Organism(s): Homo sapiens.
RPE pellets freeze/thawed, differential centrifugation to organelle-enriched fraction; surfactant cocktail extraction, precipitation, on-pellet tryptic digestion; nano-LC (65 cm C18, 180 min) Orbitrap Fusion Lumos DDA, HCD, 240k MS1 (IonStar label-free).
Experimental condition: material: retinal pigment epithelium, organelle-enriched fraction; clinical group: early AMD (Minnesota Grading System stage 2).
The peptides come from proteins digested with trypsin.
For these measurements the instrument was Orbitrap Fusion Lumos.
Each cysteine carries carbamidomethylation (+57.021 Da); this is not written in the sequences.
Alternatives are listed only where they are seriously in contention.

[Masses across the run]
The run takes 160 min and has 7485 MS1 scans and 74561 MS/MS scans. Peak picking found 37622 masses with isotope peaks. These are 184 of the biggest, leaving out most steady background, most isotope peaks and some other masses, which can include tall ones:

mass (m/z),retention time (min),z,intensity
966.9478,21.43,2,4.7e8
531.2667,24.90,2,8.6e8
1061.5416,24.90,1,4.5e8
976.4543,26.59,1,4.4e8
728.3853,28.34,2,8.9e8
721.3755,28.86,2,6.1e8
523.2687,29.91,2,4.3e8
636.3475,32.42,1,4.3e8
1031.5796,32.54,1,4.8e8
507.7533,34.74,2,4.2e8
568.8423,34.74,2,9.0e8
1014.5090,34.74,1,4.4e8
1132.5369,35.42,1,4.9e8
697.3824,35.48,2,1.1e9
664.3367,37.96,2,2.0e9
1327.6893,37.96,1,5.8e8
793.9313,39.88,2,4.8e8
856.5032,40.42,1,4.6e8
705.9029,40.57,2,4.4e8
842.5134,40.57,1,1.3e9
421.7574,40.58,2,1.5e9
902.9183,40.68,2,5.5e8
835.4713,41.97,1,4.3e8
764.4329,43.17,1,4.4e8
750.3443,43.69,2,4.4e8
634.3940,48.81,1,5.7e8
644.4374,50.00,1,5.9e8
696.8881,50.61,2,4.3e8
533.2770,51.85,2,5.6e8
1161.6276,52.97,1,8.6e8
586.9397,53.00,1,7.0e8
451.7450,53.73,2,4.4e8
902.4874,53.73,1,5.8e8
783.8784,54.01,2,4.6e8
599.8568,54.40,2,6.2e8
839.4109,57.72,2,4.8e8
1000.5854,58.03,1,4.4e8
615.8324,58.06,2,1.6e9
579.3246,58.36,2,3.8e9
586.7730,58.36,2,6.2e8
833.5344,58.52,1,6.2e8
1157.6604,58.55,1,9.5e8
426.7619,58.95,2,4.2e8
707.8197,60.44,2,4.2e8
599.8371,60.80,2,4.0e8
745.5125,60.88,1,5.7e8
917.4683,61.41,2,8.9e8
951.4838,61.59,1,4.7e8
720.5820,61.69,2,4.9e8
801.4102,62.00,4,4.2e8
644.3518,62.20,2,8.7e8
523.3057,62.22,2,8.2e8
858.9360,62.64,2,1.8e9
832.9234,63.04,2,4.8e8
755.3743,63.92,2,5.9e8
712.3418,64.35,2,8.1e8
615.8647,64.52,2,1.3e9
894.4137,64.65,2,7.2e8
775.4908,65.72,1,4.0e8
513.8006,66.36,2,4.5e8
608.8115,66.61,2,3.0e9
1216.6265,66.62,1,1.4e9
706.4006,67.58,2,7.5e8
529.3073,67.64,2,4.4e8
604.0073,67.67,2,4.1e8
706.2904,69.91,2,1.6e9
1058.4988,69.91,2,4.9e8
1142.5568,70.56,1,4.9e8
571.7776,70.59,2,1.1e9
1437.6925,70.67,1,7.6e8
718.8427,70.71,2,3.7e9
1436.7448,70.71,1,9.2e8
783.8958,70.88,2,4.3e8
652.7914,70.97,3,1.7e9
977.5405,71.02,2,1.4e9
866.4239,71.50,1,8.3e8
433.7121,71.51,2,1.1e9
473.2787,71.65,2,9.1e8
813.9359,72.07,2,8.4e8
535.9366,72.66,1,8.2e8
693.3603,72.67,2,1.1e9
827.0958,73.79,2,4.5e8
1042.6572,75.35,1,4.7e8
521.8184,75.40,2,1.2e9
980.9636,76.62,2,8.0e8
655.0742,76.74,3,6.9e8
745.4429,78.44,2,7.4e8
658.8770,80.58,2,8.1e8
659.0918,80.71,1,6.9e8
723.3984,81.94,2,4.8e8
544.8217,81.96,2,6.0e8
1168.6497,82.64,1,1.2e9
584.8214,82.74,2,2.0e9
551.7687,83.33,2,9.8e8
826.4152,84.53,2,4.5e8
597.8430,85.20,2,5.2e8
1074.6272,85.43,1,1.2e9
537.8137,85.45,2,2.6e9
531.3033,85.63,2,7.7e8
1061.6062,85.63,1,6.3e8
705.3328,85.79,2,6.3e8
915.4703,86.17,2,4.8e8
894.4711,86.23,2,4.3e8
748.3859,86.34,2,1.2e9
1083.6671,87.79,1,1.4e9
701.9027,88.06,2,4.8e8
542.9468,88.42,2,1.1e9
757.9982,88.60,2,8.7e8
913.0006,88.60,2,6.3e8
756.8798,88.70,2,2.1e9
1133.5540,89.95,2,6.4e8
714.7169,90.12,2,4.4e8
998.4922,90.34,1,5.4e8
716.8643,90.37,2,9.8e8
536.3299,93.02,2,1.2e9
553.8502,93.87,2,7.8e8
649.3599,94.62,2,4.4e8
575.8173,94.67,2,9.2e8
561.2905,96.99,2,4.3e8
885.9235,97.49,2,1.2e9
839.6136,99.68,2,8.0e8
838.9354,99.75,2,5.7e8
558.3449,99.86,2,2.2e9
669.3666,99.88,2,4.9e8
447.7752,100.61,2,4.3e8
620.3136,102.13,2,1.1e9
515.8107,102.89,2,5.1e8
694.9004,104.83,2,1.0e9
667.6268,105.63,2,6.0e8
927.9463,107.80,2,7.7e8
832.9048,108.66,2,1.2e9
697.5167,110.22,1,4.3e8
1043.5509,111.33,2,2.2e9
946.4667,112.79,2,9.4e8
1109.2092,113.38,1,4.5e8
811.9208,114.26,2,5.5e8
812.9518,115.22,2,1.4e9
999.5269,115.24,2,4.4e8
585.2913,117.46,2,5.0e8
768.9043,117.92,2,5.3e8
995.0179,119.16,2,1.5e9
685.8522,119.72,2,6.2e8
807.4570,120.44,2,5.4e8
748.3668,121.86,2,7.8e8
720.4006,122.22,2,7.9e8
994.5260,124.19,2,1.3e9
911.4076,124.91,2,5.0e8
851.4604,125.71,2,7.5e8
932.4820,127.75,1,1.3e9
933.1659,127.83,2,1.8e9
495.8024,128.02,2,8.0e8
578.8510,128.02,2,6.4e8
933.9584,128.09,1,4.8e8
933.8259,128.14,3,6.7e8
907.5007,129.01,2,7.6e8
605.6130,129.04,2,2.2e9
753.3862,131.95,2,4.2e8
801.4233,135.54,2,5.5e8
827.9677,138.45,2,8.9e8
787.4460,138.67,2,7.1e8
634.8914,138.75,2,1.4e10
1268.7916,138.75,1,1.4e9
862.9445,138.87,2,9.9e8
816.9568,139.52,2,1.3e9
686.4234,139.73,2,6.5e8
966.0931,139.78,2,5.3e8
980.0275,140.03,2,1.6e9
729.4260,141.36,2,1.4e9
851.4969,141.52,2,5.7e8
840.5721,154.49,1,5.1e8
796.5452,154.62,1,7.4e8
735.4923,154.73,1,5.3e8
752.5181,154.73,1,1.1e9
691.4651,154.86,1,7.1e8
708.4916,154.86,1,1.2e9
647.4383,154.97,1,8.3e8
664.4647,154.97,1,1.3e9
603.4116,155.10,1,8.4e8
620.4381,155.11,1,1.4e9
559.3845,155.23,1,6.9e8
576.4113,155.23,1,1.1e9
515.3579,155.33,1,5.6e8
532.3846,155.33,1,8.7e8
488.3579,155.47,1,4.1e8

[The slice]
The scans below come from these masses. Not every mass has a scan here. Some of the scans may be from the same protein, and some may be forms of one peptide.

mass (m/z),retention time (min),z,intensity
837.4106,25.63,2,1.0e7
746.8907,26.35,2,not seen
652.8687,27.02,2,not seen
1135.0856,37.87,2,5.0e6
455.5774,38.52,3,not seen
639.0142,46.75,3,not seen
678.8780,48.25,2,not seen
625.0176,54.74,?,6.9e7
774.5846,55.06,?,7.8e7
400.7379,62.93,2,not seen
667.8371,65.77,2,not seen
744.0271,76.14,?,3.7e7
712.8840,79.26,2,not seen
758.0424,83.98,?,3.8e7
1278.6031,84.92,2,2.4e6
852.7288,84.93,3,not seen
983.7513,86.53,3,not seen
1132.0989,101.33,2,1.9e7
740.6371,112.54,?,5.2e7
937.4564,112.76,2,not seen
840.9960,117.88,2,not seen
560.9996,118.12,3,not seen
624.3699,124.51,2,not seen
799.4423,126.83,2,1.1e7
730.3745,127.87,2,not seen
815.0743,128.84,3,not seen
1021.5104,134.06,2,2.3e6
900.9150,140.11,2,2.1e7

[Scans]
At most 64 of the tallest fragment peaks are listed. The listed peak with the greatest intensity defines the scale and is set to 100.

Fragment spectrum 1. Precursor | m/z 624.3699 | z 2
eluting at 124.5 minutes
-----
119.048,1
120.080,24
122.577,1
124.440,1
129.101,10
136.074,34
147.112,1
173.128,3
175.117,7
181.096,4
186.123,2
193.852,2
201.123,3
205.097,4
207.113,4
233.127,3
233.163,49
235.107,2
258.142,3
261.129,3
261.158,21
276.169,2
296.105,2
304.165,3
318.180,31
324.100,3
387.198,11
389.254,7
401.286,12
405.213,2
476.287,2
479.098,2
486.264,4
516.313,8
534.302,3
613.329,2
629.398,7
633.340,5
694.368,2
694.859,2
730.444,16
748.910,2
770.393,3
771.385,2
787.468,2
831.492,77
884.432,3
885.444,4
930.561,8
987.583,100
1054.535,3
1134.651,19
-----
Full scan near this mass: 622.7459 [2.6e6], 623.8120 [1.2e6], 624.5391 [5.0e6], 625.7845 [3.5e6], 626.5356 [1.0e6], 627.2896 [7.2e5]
Hits:
1) IFGVTTLDIVR[Methyl]: very low
2) IFGVTTLD[Methyl]IVR: very low
Peak annotations (best match): immonium F (120.080), int VT-CO (173.128), int VT (201.123), int FG (205.097), a2 (233.163), int GVT (258.142), b2 (261.158), int FGV (304.165), b3 (318.180), y3 (401.286), int FGVT (405.213), y4 (516.313), y5 (629.398), y6 (730.444), y7 (831.492), y8 (930.561), y9 (987.583), y10 (1134.651)

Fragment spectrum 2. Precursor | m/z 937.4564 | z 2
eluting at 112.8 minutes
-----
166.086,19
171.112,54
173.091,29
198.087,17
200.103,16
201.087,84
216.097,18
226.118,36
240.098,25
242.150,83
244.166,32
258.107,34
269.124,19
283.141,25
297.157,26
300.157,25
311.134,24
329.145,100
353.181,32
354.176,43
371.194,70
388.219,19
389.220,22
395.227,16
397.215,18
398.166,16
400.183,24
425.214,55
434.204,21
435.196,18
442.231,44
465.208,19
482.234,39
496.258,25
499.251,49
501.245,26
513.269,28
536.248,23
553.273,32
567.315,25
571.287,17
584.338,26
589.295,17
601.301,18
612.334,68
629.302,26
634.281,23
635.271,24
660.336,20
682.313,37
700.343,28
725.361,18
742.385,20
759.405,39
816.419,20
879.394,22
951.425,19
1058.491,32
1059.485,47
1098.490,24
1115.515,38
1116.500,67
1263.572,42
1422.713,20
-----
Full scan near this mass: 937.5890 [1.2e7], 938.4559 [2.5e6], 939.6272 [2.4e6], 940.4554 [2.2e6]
Hits:
1) AVAEQLFGPQAQAENT[Dehydrated]AF: moderate
2) AVAEQLFGPQAQAE[Dehydrated]NTAF: very low
Peak annotations (best match): y1 (166.086), b2 (171.112), b3 (242.150), int NT[Dehydrated]A (269.124), int GPQ (283.141), int PQA (297.157), int VAE (300.157), int AEQ-H2O (311.134), int AEQ (329.145), b4-H2O (353.181), int GPQA (354.176), b4 (371.194), int QLF (389.220), int AENT[Dehydrated] (398.166), int AQAE (400.183), int PQAQ (425.214), y4 (434.204), int AEQL (442.231), b5 (499.251), a6 (584.338), b6 (612.334), y6 (634.281), b7-NH3 (742.385), b7 (759.405), b8 (816.419), y10 (1058.491), y11-NH3 (1098.490), y11 (1115.515), b14-H2O (1422.713)

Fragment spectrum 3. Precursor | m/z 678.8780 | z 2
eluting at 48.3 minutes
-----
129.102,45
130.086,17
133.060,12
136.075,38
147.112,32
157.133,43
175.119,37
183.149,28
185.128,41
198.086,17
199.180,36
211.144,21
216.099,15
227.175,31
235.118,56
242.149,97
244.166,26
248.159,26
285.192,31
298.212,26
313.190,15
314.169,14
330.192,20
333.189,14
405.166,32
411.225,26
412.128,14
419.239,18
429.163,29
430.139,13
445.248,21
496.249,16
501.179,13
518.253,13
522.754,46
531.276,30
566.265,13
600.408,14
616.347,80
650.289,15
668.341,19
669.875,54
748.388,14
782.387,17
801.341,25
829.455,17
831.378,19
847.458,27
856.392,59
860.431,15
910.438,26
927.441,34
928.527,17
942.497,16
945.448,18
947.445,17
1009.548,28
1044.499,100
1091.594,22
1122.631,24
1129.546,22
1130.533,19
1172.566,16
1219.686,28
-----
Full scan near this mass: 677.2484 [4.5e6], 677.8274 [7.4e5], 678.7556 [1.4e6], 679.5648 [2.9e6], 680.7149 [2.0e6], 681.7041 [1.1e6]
Hits:
1) HPLTGEIVVYTK: very high
Peak annotations: y1-H2O (129.102), y1-NH3 (130.086), immonium Y (136.075), y1 (147.112), b2 (235.118), y2 (248.159), b3-H2O (330.192), y3 (411.225), precursor-H2O^2 (669.875), b7 (748.388), b8-H2O (829.455), b8 (847.458), b9-H2O (928.527), y9 (1009.548), b10-H2O (1091.594), y10 (1122.631), y11 (1219.686)

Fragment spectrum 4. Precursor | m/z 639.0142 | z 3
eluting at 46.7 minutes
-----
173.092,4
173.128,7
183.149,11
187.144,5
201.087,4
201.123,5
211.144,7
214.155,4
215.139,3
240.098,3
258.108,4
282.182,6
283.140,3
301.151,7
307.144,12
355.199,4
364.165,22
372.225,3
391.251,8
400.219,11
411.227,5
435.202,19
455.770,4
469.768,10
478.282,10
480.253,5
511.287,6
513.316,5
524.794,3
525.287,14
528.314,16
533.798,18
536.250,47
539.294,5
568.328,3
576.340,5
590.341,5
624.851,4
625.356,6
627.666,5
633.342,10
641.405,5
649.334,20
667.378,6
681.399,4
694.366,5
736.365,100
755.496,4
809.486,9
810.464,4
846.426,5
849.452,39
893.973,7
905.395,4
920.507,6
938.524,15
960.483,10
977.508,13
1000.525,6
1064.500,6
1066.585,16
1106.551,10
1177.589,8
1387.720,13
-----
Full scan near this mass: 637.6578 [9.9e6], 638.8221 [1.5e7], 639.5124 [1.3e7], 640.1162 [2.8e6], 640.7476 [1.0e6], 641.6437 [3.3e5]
Hits: no peptide assigned

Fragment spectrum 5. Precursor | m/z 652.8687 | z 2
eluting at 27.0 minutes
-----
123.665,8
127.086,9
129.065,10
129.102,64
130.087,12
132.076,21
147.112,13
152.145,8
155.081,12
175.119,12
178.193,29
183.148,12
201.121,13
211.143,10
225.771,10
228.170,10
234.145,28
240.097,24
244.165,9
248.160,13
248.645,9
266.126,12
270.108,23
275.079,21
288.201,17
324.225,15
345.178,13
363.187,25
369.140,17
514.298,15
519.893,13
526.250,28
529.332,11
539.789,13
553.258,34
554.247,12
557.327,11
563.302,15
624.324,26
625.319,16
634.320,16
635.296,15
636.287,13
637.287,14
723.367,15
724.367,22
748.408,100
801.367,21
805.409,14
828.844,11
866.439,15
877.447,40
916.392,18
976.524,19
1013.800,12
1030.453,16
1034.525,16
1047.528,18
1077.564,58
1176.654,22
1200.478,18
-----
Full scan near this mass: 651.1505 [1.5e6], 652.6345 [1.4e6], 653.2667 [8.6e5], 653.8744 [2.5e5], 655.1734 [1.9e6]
Hits:
1) KVTVEPHPELR: very high
Peak annotations: y1 (175.119), b2-NH3 (211.143), b2 (228.170), y2 (288.201), y4 (514.298), a5 (529.332), b5 (557.327), y6 (748.408), y7 (877.447), y8 (976.524), y9 (1077.564)

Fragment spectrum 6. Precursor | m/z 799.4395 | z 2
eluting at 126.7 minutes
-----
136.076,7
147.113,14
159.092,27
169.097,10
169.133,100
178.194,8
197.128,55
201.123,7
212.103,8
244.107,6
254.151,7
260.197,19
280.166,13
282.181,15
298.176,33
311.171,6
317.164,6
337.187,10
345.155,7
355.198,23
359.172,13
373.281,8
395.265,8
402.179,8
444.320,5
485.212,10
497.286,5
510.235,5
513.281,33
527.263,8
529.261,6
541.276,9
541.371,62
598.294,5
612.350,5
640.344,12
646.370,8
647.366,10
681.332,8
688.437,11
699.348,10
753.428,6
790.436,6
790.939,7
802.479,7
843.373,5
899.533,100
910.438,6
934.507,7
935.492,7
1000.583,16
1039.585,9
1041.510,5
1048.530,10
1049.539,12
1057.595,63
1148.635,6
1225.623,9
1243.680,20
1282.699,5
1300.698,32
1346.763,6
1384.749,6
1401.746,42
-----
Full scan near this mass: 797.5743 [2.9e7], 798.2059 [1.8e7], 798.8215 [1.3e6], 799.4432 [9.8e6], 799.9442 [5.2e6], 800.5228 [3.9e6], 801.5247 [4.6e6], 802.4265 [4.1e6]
Hits:
1) PVTGWGTPNFPALLK: very high
Peak annotations: y1 (147.113), immonium W (159.092), int PA (169.097), a2 (169.133), b2 (197.128), int VT (201.123), int PN (212.103), int GW (244.107), y2 (260.197), b3-H2O (280.166), int PAL (282.181), b3 (298.176), b4-H2O (337.187), int TGW (345.155), b4 (355.198), int PNF (359.172), y3 (373.281), int PALL (395.265), int TGWG (402.179), y4 (444.320), a5 (513.281), int PNFPA (527.263), b5 (541.276), y5 (541.371), b6 (598.294), int PNFPAL (640.344), b7-H2O (681.332), y6 (688.437), b7 (699.348), precursor-H2O^2 (790.436), precursor-NH3^2 (790.939), y7 (802.479), y8 (899.533), b9 (910.438), y9 (1000.583), y10-H2O (1039.585), y10 (1057.595), y11 (1243.680), y12-H2O (1282.699), y12 (1300.698), y13 (1401.746)

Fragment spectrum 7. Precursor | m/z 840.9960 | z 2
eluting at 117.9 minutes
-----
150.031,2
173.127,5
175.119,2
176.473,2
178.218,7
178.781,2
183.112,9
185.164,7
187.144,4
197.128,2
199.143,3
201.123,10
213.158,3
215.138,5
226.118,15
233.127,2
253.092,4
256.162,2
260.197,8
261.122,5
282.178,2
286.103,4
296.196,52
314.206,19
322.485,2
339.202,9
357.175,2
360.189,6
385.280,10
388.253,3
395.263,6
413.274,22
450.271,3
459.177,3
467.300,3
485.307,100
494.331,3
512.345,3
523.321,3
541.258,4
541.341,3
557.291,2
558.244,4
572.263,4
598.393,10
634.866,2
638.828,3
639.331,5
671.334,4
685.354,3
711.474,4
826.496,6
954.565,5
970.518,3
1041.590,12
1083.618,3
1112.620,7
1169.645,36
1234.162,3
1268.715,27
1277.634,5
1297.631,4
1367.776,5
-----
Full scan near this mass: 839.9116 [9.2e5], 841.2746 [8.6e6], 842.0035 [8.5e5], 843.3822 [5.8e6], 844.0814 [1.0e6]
Hits:
1) VTLVVGASQDIIPQLK: very high
Peak annotations: a2 (173.127), b2-H2O (183.112), int LV-CO (185.164), int TL-CO (187.144), int TL-H2O (197.128), int VV (199.143), b2 (201.123), int LV (213.158), int TL (215.138), int PQ (226.118), y2 (260.197), b3-H2O (296.196), b3 (314.206), int IPQ (339.202), int QDI (357.175), a4 (385.280), y3 (388.253), b4-H2O (395.263), b4 (413.274), y4-H2O (467.300), y4 (485.307), b5-H2O (494.331), b5 (512.345), y5 (598.393), y12^2 (634.866), y6 (711.474), y7 (826.496), y8 (954.565), b10 (970.518), y9 (1041.590), b11 (1083.618), y10 (1112.620), y11 (1169.645), y12 (1268.715), y13 (1367.776)

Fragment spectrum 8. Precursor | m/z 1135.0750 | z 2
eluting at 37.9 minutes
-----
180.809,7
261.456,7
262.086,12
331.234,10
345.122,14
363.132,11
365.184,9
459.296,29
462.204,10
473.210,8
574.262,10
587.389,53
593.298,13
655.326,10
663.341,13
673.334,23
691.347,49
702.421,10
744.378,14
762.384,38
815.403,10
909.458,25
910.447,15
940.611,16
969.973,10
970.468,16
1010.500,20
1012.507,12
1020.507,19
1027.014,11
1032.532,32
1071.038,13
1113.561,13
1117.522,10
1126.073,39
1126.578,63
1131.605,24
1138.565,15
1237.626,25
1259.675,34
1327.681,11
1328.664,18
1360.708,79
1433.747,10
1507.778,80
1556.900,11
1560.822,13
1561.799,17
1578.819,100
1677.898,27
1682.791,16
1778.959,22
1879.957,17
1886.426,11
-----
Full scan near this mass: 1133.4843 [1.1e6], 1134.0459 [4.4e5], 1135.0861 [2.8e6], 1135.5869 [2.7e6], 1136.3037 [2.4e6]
Hits:
1) KTCTTVAFTQVNSEDKGALAK: very high
Peak annotations: int TC (262.086), y3 (331.234), int TCT-H2O (345.122), int TCT (363.132), y5 (459.296), int CTTV (462.204), b4-H2O (473.210), b5-H2O (574.262), y6 (587.389), b6-H2O (673.334), b6 (691.347), y7 (702.421), b7-H2O (744.378), b7 (762.384), b8 (909.458), b18^2 (969.973), b18^2 13C (970.468), b9 (1010.500), y19^2 (1020.507), y10 (1032.532), y20^2 (1071.038), precursor-H2O^2 (1126.073), precursor-NH3^2 (1126.578), y11 (1131.605), b10 (1138.565), b11 (1237.626), y12 (1259.675), y13 (1360.708), y14 (1507.778), y15-H2O (1560.822), y15-NH3 (1561.799), y15 (1578.819), y16 (1677.898), b15 (1682.791), y17 (1778.959), y18 (1879.957)

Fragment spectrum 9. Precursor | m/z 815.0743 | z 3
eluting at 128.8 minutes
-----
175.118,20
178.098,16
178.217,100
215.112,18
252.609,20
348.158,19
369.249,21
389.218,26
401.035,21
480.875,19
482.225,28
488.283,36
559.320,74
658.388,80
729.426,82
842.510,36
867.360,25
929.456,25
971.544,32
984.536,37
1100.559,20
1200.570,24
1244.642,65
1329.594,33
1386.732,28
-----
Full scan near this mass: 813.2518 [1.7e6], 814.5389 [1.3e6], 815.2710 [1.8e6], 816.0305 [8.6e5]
Hits:
1) ELQEMVQAQAASGEELAVAVAE[Methyl]R: high
Peak annotations: y1 (175.118), y3 (389.218), b4-H2O (482.225), y4 (488.283), y5 (559.320), y6 (658.388), y7 (729.426), y8 (842.510), b8 (929.456), y9 (971.544), y12 (1244.642), y14 (1386.732)

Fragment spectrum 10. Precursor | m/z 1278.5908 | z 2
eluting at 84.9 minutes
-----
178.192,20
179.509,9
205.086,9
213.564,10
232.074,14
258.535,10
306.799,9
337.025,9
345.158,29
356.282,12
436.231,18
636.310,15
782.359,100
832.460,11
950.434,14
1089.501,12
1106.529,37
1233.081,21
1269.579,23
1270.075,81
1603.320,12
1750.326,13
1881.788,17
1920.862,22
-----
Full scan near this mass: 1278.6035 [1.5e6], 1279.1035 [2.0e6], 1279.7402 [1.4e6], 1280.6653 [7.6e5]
Hits:
1) ACLISLGYDVENDRQGEAEFNR: high
Peak annotations: b2 (232.074), b3 (345.158), y3 (436.231), y5 (636.310), y13^2 (782.359), y8 (950.434), y9-NH3 (1089.501), y9 (1106.529), precursor-H2O^2 (1269.579), precursor-NH3^2 (1270.075), y16-NH3 (1881.788), b17 (1920.862)

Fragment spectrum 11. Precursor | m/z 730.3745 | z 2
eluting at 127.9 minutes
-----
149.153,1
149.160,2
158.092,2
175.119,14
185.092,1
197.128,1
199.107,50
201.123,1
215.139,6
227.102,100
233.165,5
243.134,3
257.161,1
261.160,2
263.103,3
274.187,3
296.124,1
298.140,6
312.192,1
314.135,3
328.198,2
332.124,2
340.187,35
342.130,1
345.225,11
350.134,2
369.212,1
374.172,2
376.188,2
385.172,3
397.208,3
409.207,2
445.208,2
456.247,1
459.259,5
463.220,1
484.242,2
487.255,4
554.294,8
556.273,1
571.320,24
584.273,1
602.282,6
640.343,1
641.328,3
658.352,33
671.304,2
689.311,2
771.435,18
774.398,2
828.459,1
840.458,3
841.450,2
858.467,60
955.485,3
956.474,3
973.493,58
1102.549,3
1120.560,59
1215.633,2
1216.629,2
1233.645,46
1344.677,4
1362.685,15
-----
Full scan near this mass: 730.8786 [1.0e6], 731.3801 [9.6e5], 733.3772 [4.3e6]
Hits:
1) PELFDSLSPEAVR: very high
Peak annotations: y1-NH3 (158.092), y1 (175.119), int SP (185.092), a2 (199.107), int SL (201.123), int EL-CO (215.139), b2 (227.102), int LF-CO (233.165), int EL (243.134), y2-NH3 (257.161), int LF (261.160), int FD (263.103), y2 (274.187), int SPE-H2O (296.124), int PEA (298.140), a3 (312.192), int SPE (314.135), y3-NH3 (328.198), int FDS-H2O (332.124), b3 (340.187), y3 (345.225), int FDS (350.134), int LFD (376.188), int SPEA (385.172), int PEAV (397.208), a4 (459.259), int LFDS (463.220), b4 (487.255), y5-NH3 (554.294), y5 (571.320), b5-H2O (584.273), b5 (602.282), y6-H2O (640.343), y6-NH3 (641.328), y6 (658.352), b6-H2O (671.304), b6 (689.311), y7 (771.435), y8-H2O (840.458), y8 (858.467), y9-H2O (955.485), y9-NH3 (956.474), y9 (973.493), y10-H2O (1102.549), y10 (1120.560), y11-H2O (1215.633), y11-NH3 (1216.629), y11 (1233.645), y12-H2O (1344.677), y12 (1362.685)

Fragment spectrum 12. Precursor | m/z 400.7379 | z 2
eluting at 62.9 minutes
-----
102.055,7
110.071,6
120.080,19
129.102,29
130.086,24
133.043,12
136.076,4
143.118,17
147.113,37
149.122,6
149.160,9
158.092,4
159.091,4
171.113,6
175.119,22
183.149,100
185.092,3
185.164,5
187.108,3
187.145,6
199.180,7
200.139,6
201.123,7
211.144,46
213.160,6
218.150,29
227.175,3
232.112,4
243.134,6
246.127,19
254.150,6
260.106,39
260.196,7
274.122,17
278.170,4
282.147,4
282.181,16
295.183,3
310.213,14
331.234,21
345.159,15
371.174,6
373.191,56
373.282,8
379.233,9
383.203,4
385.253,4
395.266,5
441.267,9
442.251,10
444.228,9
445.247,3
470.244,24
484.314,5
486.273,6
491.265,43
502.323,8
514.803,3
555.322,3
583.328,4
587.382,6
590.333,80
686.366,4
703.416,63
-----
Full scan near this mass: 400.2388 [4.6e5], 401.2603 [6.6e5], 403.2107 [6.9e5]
Hits:
1) PLVCIAK: very high
Peak annotations: y1-H2O (129.102), y1-NH3 (130.086), immonium C(cam) (133.043), y1 (147.113), a2 (183.149), int LV-CO (185.164), y2-H2O (200.139), y2-NH3 (201.123), b2 (211.144), int LV (213.160), y2 (218.150), int VC-CO (232.112), int CI-CO (246.127), int VC (260.106), int CI (274.122), b3 (310.213), y3 (331.234), int CIA (345.159), int LVC (373.191), a4 (442.251), int VCIA (444.228), b4 (470.244), int LVCI (486.273), y4 (491.265), b5 (583.328), y5 (590.333), y6 (703.416)

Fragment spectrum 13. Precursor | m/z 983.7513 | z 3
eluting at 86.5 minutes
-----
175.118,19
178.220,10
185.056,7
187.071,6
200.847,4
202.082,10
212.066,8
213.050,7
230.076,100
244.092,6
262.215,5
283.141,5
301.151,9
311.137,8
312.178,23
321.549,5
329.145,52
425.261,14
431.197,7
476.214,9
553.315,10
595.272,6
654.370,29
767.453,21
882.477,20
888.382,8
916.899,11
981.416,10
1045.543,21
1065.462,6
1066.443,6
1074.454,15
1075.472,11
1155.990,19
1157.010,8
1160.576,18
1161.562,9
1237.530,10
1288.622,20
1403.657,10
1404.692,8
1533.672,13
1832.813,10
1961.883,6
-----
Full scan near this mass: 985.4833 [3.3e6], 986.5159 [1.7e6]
Hits:
1) DNVFYYGEEGGGEEDQDYDITQLHR: very high
Peak annotations: y1 (175.118), int GE (187.071), a2 (202.082), b2-H2O (212.066), b2-NH3 (213.050), b2 (230.076), int DQ (244.092), a3 (301.151), b3-H2O (311.137), y2 (312.178), b3 (329.145), y3 (425.261), b4 (476.214), y4 (553.315), y5 (654.370), y6 (767.453), y7 (882.477), y15^2 (888.382), y16^2 (916.899), y17^2 (981.416), y8 (1045.543), y19-H2O^2 (1065.462), y19^2 (1074.454), y20^2 (1155.990), y9 (1160.576), y21^2 (1237.530), y10 (1288.622), y11 (1403.657), y16 (1832.813), y17 (1961.883)

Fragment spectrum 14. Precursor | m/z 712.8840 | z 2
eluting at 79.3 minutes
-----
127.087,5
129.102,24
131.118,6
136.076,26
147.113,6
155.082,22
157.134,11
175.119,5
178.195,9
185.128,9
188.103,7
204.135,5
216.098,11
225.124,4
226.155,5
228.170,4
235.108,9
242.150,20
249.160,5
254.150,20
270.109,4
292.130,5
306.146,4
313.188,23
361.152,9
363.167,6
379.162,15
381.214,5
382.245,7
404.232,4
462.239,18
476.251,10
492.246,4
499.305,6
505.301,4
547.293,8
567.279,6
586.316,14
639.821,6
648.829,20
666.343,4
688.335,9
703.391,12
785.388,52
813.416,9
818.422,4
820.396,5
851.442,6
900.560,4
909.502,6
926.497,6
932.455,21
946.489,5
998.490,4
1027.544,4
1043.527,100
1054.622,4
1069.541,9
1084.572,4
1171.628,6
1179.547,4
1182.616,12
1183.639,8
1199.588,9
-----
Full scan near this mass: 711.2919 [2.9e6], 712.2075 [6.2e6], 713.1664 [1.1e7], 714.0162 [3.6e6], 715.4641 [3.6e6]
Hits:
1) PGVKPQDWISAAR: very high
Peak annotations: a2 (127.087), b2 (155.082), y1 (175.119), a3 (226.155), b3 (254.150), b4 (382.245), y5-H2O (499.305), y10^2 (586.316), y6 (703.391), y7 (818.422), y9 (1043.527), y10 (1171.628)

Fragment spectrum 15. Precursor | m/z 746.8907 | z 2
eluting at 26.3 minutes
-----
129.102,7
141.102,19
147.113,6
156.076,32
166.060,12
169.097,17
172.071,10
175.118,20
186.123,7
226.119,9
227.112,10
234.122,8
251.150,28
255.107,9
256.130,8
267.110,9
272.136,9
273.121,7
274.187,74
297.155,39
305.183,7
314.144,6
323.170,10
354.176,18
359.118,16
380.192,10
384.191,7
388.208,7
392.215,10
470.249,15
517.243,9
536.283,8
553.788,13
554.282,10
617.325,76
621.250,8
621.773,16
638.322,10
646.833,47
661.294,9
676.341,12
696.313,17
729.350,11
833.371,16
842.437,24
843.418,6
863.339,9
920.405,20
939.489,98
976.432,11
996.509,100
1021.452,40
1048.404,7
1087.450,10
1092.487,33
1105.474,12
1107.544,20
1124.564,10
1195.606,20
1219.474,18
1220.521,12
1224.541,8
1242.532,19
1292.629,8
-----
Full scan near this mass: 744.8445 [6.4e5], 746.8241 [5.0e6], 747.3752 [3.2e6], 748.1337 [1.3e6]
Hits:
1) LSPAQGPPQPQSSAK: very high
Peak annotations: y1-H2O (129.102), y1 (147.113), int SPA (256.130), int PAQ (297.155), y3 (305.183), int PPQ (323.170), int QPQ (354.176), int QGPP (380.192), int SPAQ (384.191), y4 (392.215), y9^2 (470.249), b6-H2O (536.283), y11-H2O^2 (553.788), y6 (617.325), y13-NH3^2 (638.322), y13^2 (646.833), y8 (842.437), y9 (939.489), y10 (996.509), y11-NH3 (1107.544), y11 (1124.564), y12 (1195.606)

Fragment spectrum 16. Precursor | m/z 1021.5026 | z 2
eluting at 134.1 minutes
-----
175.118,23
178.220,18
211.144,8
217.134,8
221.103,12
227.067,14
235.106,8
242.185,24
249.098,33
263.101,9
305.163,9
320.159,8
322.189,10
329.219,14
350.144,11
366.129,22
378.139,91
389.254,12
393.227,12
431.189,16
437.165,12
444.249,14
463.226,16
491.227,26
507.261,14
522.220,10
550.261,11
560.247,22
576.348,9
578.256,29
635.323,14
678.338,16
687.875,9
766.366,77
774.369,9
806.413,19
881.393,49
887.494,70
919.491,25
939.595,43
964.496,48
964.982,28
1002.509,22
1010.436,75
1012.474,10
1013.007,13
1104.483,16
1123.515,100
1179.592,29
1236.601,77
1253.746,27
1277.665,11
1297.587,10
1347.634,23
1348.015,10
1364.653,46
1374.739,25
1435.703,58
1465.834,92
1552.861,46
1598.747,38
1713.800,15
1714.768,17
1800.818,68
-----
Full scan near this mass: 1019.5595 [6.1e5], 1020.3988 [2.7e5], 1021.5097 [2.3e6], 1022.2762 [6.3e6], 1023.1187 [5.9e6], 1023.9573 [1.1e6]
Hits:
1) IKSDYAQLLEDMQNAFR: very high
Peak annotations: y1 (175.118), int YA (235.106), b2 (242.185), y2-NH3 (305.163), y2 (322.189), b3 (329.219), int SDY (366.129), y3 (393.227), int SDYA (437.165), b4 (444.249), y4 (507.261), y5 (635.323), b6 (678.338), y6 (766.366), b7 (806.413), y7 (881.393), b8 (919.491), y8 (1010.436), precursor-NH3^2 (1013.007), y9 (1123.515), y10 (1236.601), y11-NH3 (1347.634), y11 (1364.653), y12 (1435.703), y13 (1598.747), y14 (1713.800), y15 (1800.818)

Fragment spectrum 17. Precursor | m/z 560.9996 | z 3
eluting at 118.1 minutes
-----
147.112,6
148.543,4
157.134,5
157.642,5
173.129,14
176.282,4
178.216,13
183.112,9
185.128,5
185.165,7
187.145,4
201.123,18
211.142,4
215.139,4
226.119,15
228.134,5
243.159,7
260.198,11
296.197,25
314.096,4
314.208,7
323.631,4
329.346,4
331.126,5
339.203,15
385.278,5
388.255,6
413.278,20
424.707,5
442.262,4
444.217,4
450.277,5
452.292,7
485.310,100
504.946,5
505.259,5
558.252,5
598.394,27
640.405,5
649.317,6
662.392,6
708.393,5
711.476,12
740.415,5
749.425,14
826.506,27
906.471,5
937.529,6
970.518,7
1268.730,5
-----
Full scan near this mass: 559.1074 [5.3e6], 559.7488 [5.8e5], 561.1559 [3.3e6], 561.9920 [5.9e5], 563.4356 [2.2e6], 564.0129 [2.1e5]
The same neutral mass as scan 7, at another charge and at about the same time. Recurring here: that scan's b10, y2, y3, y4, y5, y6, y7 and y12.
Hits:
1) VTLVVGASQDIIPQLK: very high
Peak annotations: y1 (147.112), a2 (173.129), b2-H2O (183.112), int TL-CO (187.145), b2 (201.123), int TL (215.139), int PQ (226.119), int VGA (228.134), y4^2 (243.159), y2 (260.198), b3-H2O (296.197), b3 (314.208), int SQD (331.126), int IPQ (339.203), y3 (388.255), b4 (413.278), y4 (485.310), y5 (598.394), b7 (640.405), y6 (711.476), y7 (826.506), y8-NH3 (937.529), b10 (970.518), y12 (1268.730)

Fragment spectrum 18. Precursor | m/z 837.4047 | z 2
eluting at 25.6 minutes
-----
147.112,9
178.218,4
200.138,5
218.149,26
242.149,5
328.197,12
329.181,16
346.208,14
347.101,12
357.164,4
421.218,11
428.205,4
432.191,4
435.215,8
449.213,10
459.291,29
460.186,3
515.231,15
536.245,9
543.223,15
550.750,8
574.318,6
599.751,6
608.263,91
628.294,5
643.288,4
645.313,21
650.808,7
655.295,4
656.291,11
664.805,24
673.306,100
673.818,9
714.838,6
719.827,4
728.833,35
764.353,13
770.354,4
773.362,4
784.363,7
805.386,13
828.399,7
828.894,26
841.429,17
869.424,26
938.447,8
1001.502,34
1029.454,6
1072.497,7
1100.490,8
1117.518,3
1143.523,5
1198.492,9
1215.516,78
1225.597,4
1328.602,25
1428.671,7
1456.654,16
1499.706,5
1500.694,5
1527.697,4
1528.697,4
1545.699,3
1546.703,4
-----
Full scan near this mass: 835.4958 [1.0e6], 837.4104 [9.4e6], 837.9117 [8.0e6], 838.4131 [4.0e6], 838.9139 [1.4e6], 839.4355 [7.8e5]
Hits:
1) RYESHPVCADLQAK: very high
Peak annotations: y1 (147.112), y2-H2O (200.138), y2 (218.149), int LQ (242.149), y3-H2O (328.197), y3-NH3 (329.181), y3 (346.208), int CAD (347.101), a3 (421.218), b3-NH3 (432.191), b7^2 (435.215), b3 (449.213), y4 (459.291), int CADL (460.186), b8^2 (515.231), b4 (536.245), int PVCAD (543.223), b9^2 (550.750), y5 (574.318), b10-NH3^2 (599.751), b10^2 (608.263), a5 (645.313), b5-H2O (655.295), b11^2 (664.805), b5 (673.306), b12-H2O^2 (719.827), b12^2 (728.833), b13^2 (764.353), b6 (770.354), y7 (805.386), precursor-H2O^2 (828.399), precursor-NH3^2 (828.894), a7 (841.429), b7 (869.424), y9 (1001.502), b8 (1029.454), a9 (1072.497), b9 (1100.490), b10-NH3 (1198.492), b10 (1215.516), y11 (1225.597), b11 (1328.602), a12 (1428.671), b12 (1456.654), a13 (1499.706), b13 (1527.697), b13 13C (1528.697)

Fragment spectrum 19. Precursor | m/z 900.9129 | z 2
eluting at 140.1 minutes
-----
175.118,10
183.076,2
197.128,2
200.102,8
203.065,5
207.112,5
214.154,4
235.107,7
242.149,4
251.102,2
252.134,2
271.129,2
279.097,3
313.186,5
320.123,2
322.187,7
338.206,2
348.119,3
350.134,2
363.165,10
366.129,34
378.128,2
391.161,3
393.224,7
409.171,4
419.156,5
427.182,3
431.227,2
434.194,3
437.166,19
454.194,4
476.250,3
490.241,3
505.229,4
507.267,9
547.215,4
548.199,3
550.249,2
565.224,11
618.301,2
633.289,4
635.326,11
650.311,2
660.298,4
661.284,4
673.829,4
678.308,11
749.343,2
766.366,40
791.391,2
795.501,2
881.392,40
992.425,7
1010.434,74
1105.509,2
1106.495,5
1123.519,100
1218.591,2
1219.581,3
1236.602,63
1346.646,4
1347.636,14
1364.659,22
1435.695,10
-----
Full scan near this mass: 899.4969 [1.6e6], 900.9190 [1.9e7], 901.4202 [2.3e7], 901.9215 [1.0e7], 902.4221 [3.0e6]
Compared with scan 16, the neutral mass is about 241.18 Da lighter. Shared peaks include scan 16's y5, y6, y7, y8, y9, y10, y11 and y12. Moved by the same mass: scan 16's b4 to 203.065 (b2 here), b6 to 437.166 (b4 here), b7 to 565.224 (b5 here), b8 to 678.308 (b6 here).
Hits:
1) SDYAQLLEDMQNAFR: very high
Peak annotations: y1 (175.118), int AQ (200.102), b2 (203.065), int YA-CO (207.112), int QL-CO (214.154), int YA (235.107), int QL (242.149), int DY-CO (251.102), int DY (279.097), int AQL (313.186), y2 (322.187), b3-H2O (348.119), int DYA (350.134), int YAQ (363.165), b3 (366.129), y3 (393.224), a4 (409.171), b4-H2O (419.156), b4 (437.166), int YAQL (476.250), y4-NH3 (490.241), y4 (507.267), b5-H2O (547.215), b5-NH3 (548.199), b5 (565.224), y5-NH3 (618.301), y5 (635.326), a6 (650.311), b6-H2O (660.298), b6-NH3 (661.284), y11-H2O^2 (673.829), b6 (678.308), y6-NH3 (749.343), y6 (766.366), b7 (791.391), y7 (881.392), y8-H2O (992.425), y8 (1010.434), y9-H2O (1105.509), y9-NH3 (1106.495), y9 (1123.519), y10-H2O (1218.591), y10-NH3 (1219.581), y10 (1236.602), y11-H2O (1346.646), y11-NH3 (1347.636), y11 (1364.659), y12 (1435.695)

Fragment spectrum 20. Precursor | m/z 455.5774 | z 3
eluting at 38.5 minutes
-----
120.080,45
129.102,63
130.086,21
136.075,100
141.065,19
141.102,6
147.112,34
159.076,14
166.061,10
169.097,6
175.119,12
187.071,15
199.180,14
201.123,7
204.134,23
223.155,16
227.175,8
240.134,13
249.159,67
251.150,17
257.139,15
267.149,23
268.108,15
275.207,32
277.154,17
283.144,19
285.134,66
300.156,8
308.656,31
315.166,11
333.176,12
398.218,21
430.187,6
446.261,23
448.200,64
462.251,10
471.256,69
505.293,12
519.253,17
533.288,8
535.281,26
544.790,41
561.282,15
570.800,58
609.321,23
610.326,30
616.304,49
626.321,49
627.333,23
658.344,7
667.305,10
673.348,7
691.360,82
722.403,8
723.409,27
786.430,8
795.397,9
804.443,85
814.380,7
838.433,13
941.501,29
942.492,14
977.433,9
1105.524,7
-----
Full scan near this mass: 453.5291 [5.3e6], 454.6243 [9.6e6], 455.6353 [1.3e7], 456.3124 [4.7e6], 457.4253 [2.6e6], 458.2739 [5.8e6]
Hits:
1) LYFHIGETEKK: very high
Peak annotations: immonium F (120.080), y1-H2O (129.102), y1-NH3 (130.086), immonium Y (136.075), y1 (147.112), int GE-CO (159.076), int GE (187.071), int HI-CO (223.155), a2 (249.159), int HI (251.150), int FH-CO (257.139), y2 (275.207), b2 (277.154), int FH (285.134), int IGE (300.156), int FHI (398.218), int YFH (448.200), y8-H2O^2 (462.251), y8^2 (471.256), y4 (505.293), a4 (533.288), y9^2 (544.790), b4 (561.282), y10^2 (626.321), y6-H2O (673.348), y6 (691.360), y7-H2O (786.430), y7 (804.443), y8 (941.501)

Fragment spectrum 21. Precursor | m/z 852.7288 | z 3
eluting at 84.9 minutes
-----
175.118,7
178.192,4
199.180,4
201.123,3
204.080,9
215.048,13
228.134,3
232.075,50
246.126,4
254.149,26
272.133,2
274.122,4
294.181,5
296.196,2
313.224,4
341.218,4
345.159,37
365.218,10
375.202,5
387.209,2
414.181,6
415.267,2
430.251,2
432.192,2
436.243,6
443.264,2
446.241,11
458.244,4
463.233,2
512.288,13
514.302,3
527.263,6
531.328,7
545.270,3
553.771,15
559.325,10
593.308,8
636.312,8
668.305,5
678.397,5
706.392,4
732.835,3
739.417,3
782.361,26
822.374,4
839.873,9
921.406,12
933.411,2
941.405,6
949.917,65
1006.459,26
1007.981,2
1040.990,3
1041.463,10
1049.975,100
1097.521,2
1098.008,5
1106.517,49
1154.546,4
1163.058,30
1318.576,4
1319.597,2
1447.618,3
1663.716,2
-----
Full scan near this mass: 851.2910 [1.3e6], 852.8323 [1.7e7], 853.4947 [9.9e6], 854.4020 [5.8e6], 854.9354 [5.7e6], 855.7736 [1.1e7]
Same neutral mass as scan 10, in a different charge state and at about the same time. Recurring here: scan 10's b2, b3, y5 and y13^2.
Hits:
1) ACLISLGYDVENDRQGEAEFNR: very high
Peak annotations: y1 (175.118), int IS (201.123), a2 (204.080), b2 (232.075), int CL-CO (246.126), y2-NH3 (272.133), int CL (274.122), b3 (345.159), int CLI (387.209), a4 (430.251), b4 (458.244), b5-H2O (527.263), b5 (545.270), y9^2 (553.771), y5 (636.312), y11^2 (668.305), y13^2 (782.361), y7 (822.374), y14^2 (839.873), y15^2 (921.406), y8-NH3 (933.411), y16-NH3^2 (941.405), y16^2 (949.917), y17^2 (1006.459), y18-NH3^2 (1041.463), y18^2 (1049.975), y19-H2O^2 (1097.521), y19-NH3^2 (1098.008), y20-NH3^2 (1154.546), y20^2 (1163.058), y12-NH3 (1447.618)

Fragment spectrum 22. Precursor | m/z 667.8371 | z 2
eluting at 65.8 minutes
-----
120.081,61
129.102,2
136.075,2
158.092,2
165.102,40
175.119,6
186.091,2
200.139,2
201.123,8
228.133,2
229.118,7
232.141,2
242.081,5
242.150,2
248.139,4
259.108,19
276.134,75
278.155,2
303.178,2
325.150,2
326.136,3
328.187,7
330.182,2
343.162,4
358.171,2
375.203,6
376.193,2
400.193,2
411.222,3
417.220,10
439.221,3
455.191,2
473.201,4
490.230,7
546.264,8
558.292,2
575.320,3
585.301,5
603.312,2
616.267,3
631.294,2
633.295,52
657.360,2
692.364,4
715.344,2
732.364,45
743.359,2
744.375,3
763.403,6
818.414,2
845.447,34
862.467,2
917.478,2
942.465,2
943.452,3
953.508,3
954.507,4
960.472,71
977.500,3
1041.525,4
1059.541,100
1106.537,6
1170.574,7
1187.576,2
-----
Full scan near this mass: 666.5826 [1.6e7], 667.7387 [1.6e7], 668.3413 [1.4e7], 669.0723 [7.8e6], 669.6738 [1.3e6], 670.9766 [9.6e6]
Hits:
1) FQVDLVSENAGR: very high
Peak annotations: immonium F (120.081), y1-NH3 (158.092), y1 (175.119), int QV-CO (200.139), int DL-CO (201.123), int QV (228.133), int DL (229.118), y2 (232.141), a2 (248.139), b2-NH3 (259.108), b2 (276.134), y3 (303.178), int VDL (328.187), int QVD (343.162), b3 (375.203), y4-NH3 (400.193), y4 (417.220), b4-NH3 (473.201), b4 (490.230), y5 (546.264), a5 (575.320), b5-H2O (585.301), b5 (603.312), y6-NH3 (616.267), y6 (633.295), y7 (732.364), y8 (845.447), y9-H2O (942.465), y9-NH3 (943.452), y9 (960.472), y10-H2O (1041.525), y10 (1059.541), y11-NH3 (1170.574)

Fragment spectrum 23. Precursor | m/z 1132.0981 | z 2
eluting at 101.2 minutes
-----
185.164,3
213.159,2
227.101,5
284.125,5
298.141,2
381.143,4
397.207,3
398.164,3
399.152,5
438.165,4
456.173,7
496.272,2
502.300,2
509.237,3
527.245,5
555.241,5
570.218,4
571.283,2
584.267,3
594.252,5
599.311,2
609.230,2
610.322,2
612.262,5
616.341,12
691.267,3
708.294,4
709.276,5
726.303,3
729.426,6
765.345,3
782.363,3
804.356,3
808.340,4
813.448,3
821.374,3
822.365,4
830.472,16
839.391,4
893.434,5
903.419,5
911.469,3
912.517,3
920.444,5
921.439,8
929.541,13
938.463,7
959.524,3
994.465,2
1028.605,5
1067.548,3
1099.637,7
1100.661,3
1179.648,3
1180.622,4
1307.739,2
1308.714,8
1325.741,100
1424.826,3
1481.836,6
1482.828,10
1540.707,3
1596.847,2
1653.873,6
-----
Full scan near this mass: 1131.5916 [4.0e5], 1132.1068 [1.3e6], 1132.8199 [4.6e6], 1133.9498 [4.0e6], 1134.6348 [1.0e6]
Hits:
1) VLNGPEGDGVPEAVVTLNNQIK: very high
Peak annotations: a2 (185.164), b2 (213.159), int PE (227.101), int GPE (284.125), int PEA (298.141), int VPEA (397.207), int NGPE (398.164), int PEGD (399.152), int PEGDG (456.173), y4 (502.300), int PEGDGV (555.241), y5-NH3 (599.311), b6 (610.322), y5 (616.341), y6 (729.426), b8-NH3 (765.345), b8 (782.363), y7-NH3 (813.448), b9-H2O (821.374), b9-NH3 (822.365), y7 (830.472), b9 (839.391), y8-NH3 (912.517), b10-H2O (920.444), b10-NH3 (921.439), y8 (929.541), b10 (938.463), y9 (1028.605), y10 (1099.637), y12-H2O (1307.739), y12-NH3 (1308.714), y12 (1325.741), y13 (1424.826), y14 (1481.836), y14 13C (1482.828), y15 (1596.847), y16 (1653.873)

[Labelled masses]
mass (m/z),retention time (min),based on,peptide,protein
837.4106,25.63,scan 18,RYESHPVCADLQAK,CHCHD3
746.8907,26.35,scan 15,LSPAQGPPQPQSSAK,WDR91
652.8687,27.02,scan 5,KVTVEPHPELR,IBA57
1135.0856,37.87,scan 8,KTCTTVAFTQVNSEDKGALAK,RPL7A
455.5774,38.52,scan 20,LYFHIGETEKK,TMED9
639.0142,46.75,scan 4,unknown,-
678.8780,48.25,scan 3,HPLTGEIVVYTK,ATP10B
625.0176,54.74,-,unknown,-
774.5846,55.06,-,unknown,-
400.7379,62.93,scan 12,PLVCIAK,CES1
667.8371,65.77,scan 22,FQVDLVSENAGR,SLC12A2
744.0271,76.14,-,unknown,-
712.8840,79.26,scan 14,PGVKPQDWISAAR,EMC7
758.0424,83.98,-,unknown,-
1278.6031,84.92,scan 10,ACLISLGYDVENDRQGEAEFNR,ACTN4
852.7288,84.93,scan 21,ACLISLGYDVENDRQGEAEFNR,ACTN4
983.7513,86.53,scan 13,DNVFYYGEEGGGEEDQDYDITQLHR,CDH3
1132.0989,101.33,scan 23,VLNGPEGDGVPEAVVTLNNQIK,NOMO2 (or a close relative)
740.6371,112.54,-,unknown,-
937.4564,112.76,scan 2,AVAEQLFGPQAQAENT[Dehydrated]AF (site uncertain),RLBP1
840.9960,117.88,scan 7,VTLVVGASQDIIPQLK,COMT
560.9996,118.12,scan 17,VTLVVGASQDIIPQLK,COMT
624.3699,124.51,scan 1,IFGVTTLDIVR[Methyl] (only a guess),"MDH2, if the peptide is right"
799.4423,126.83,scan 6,PVTGWGTPNFPALLK,TPP1
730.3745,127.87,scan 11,PELFDSLSPEAVR,RLBP1
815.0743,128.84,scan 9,ELQEMVQAQAASGEELAVAVAE[Methyl]R,RLBP1
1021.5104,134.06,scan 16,IKSDYAQLLEDMQNAFR,ATP6V1A
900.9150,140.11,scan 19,SDYAQLLEDMQNAFR,ATP6V1A

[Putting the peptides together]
- Scans 2, 9 and 11: 3 peptides of Retinaldehyde-binding protein 1 (RLBP1, P12271). These scans cover residues 65-87, 125-137 and 300-317 of its 317 residues.
- Scans 16 and 19: 2 peptides of V-type proton ATPase catalytic subunit A (ATP6V1A, P38606). These scans cover residues 597-613 of its 617 residues.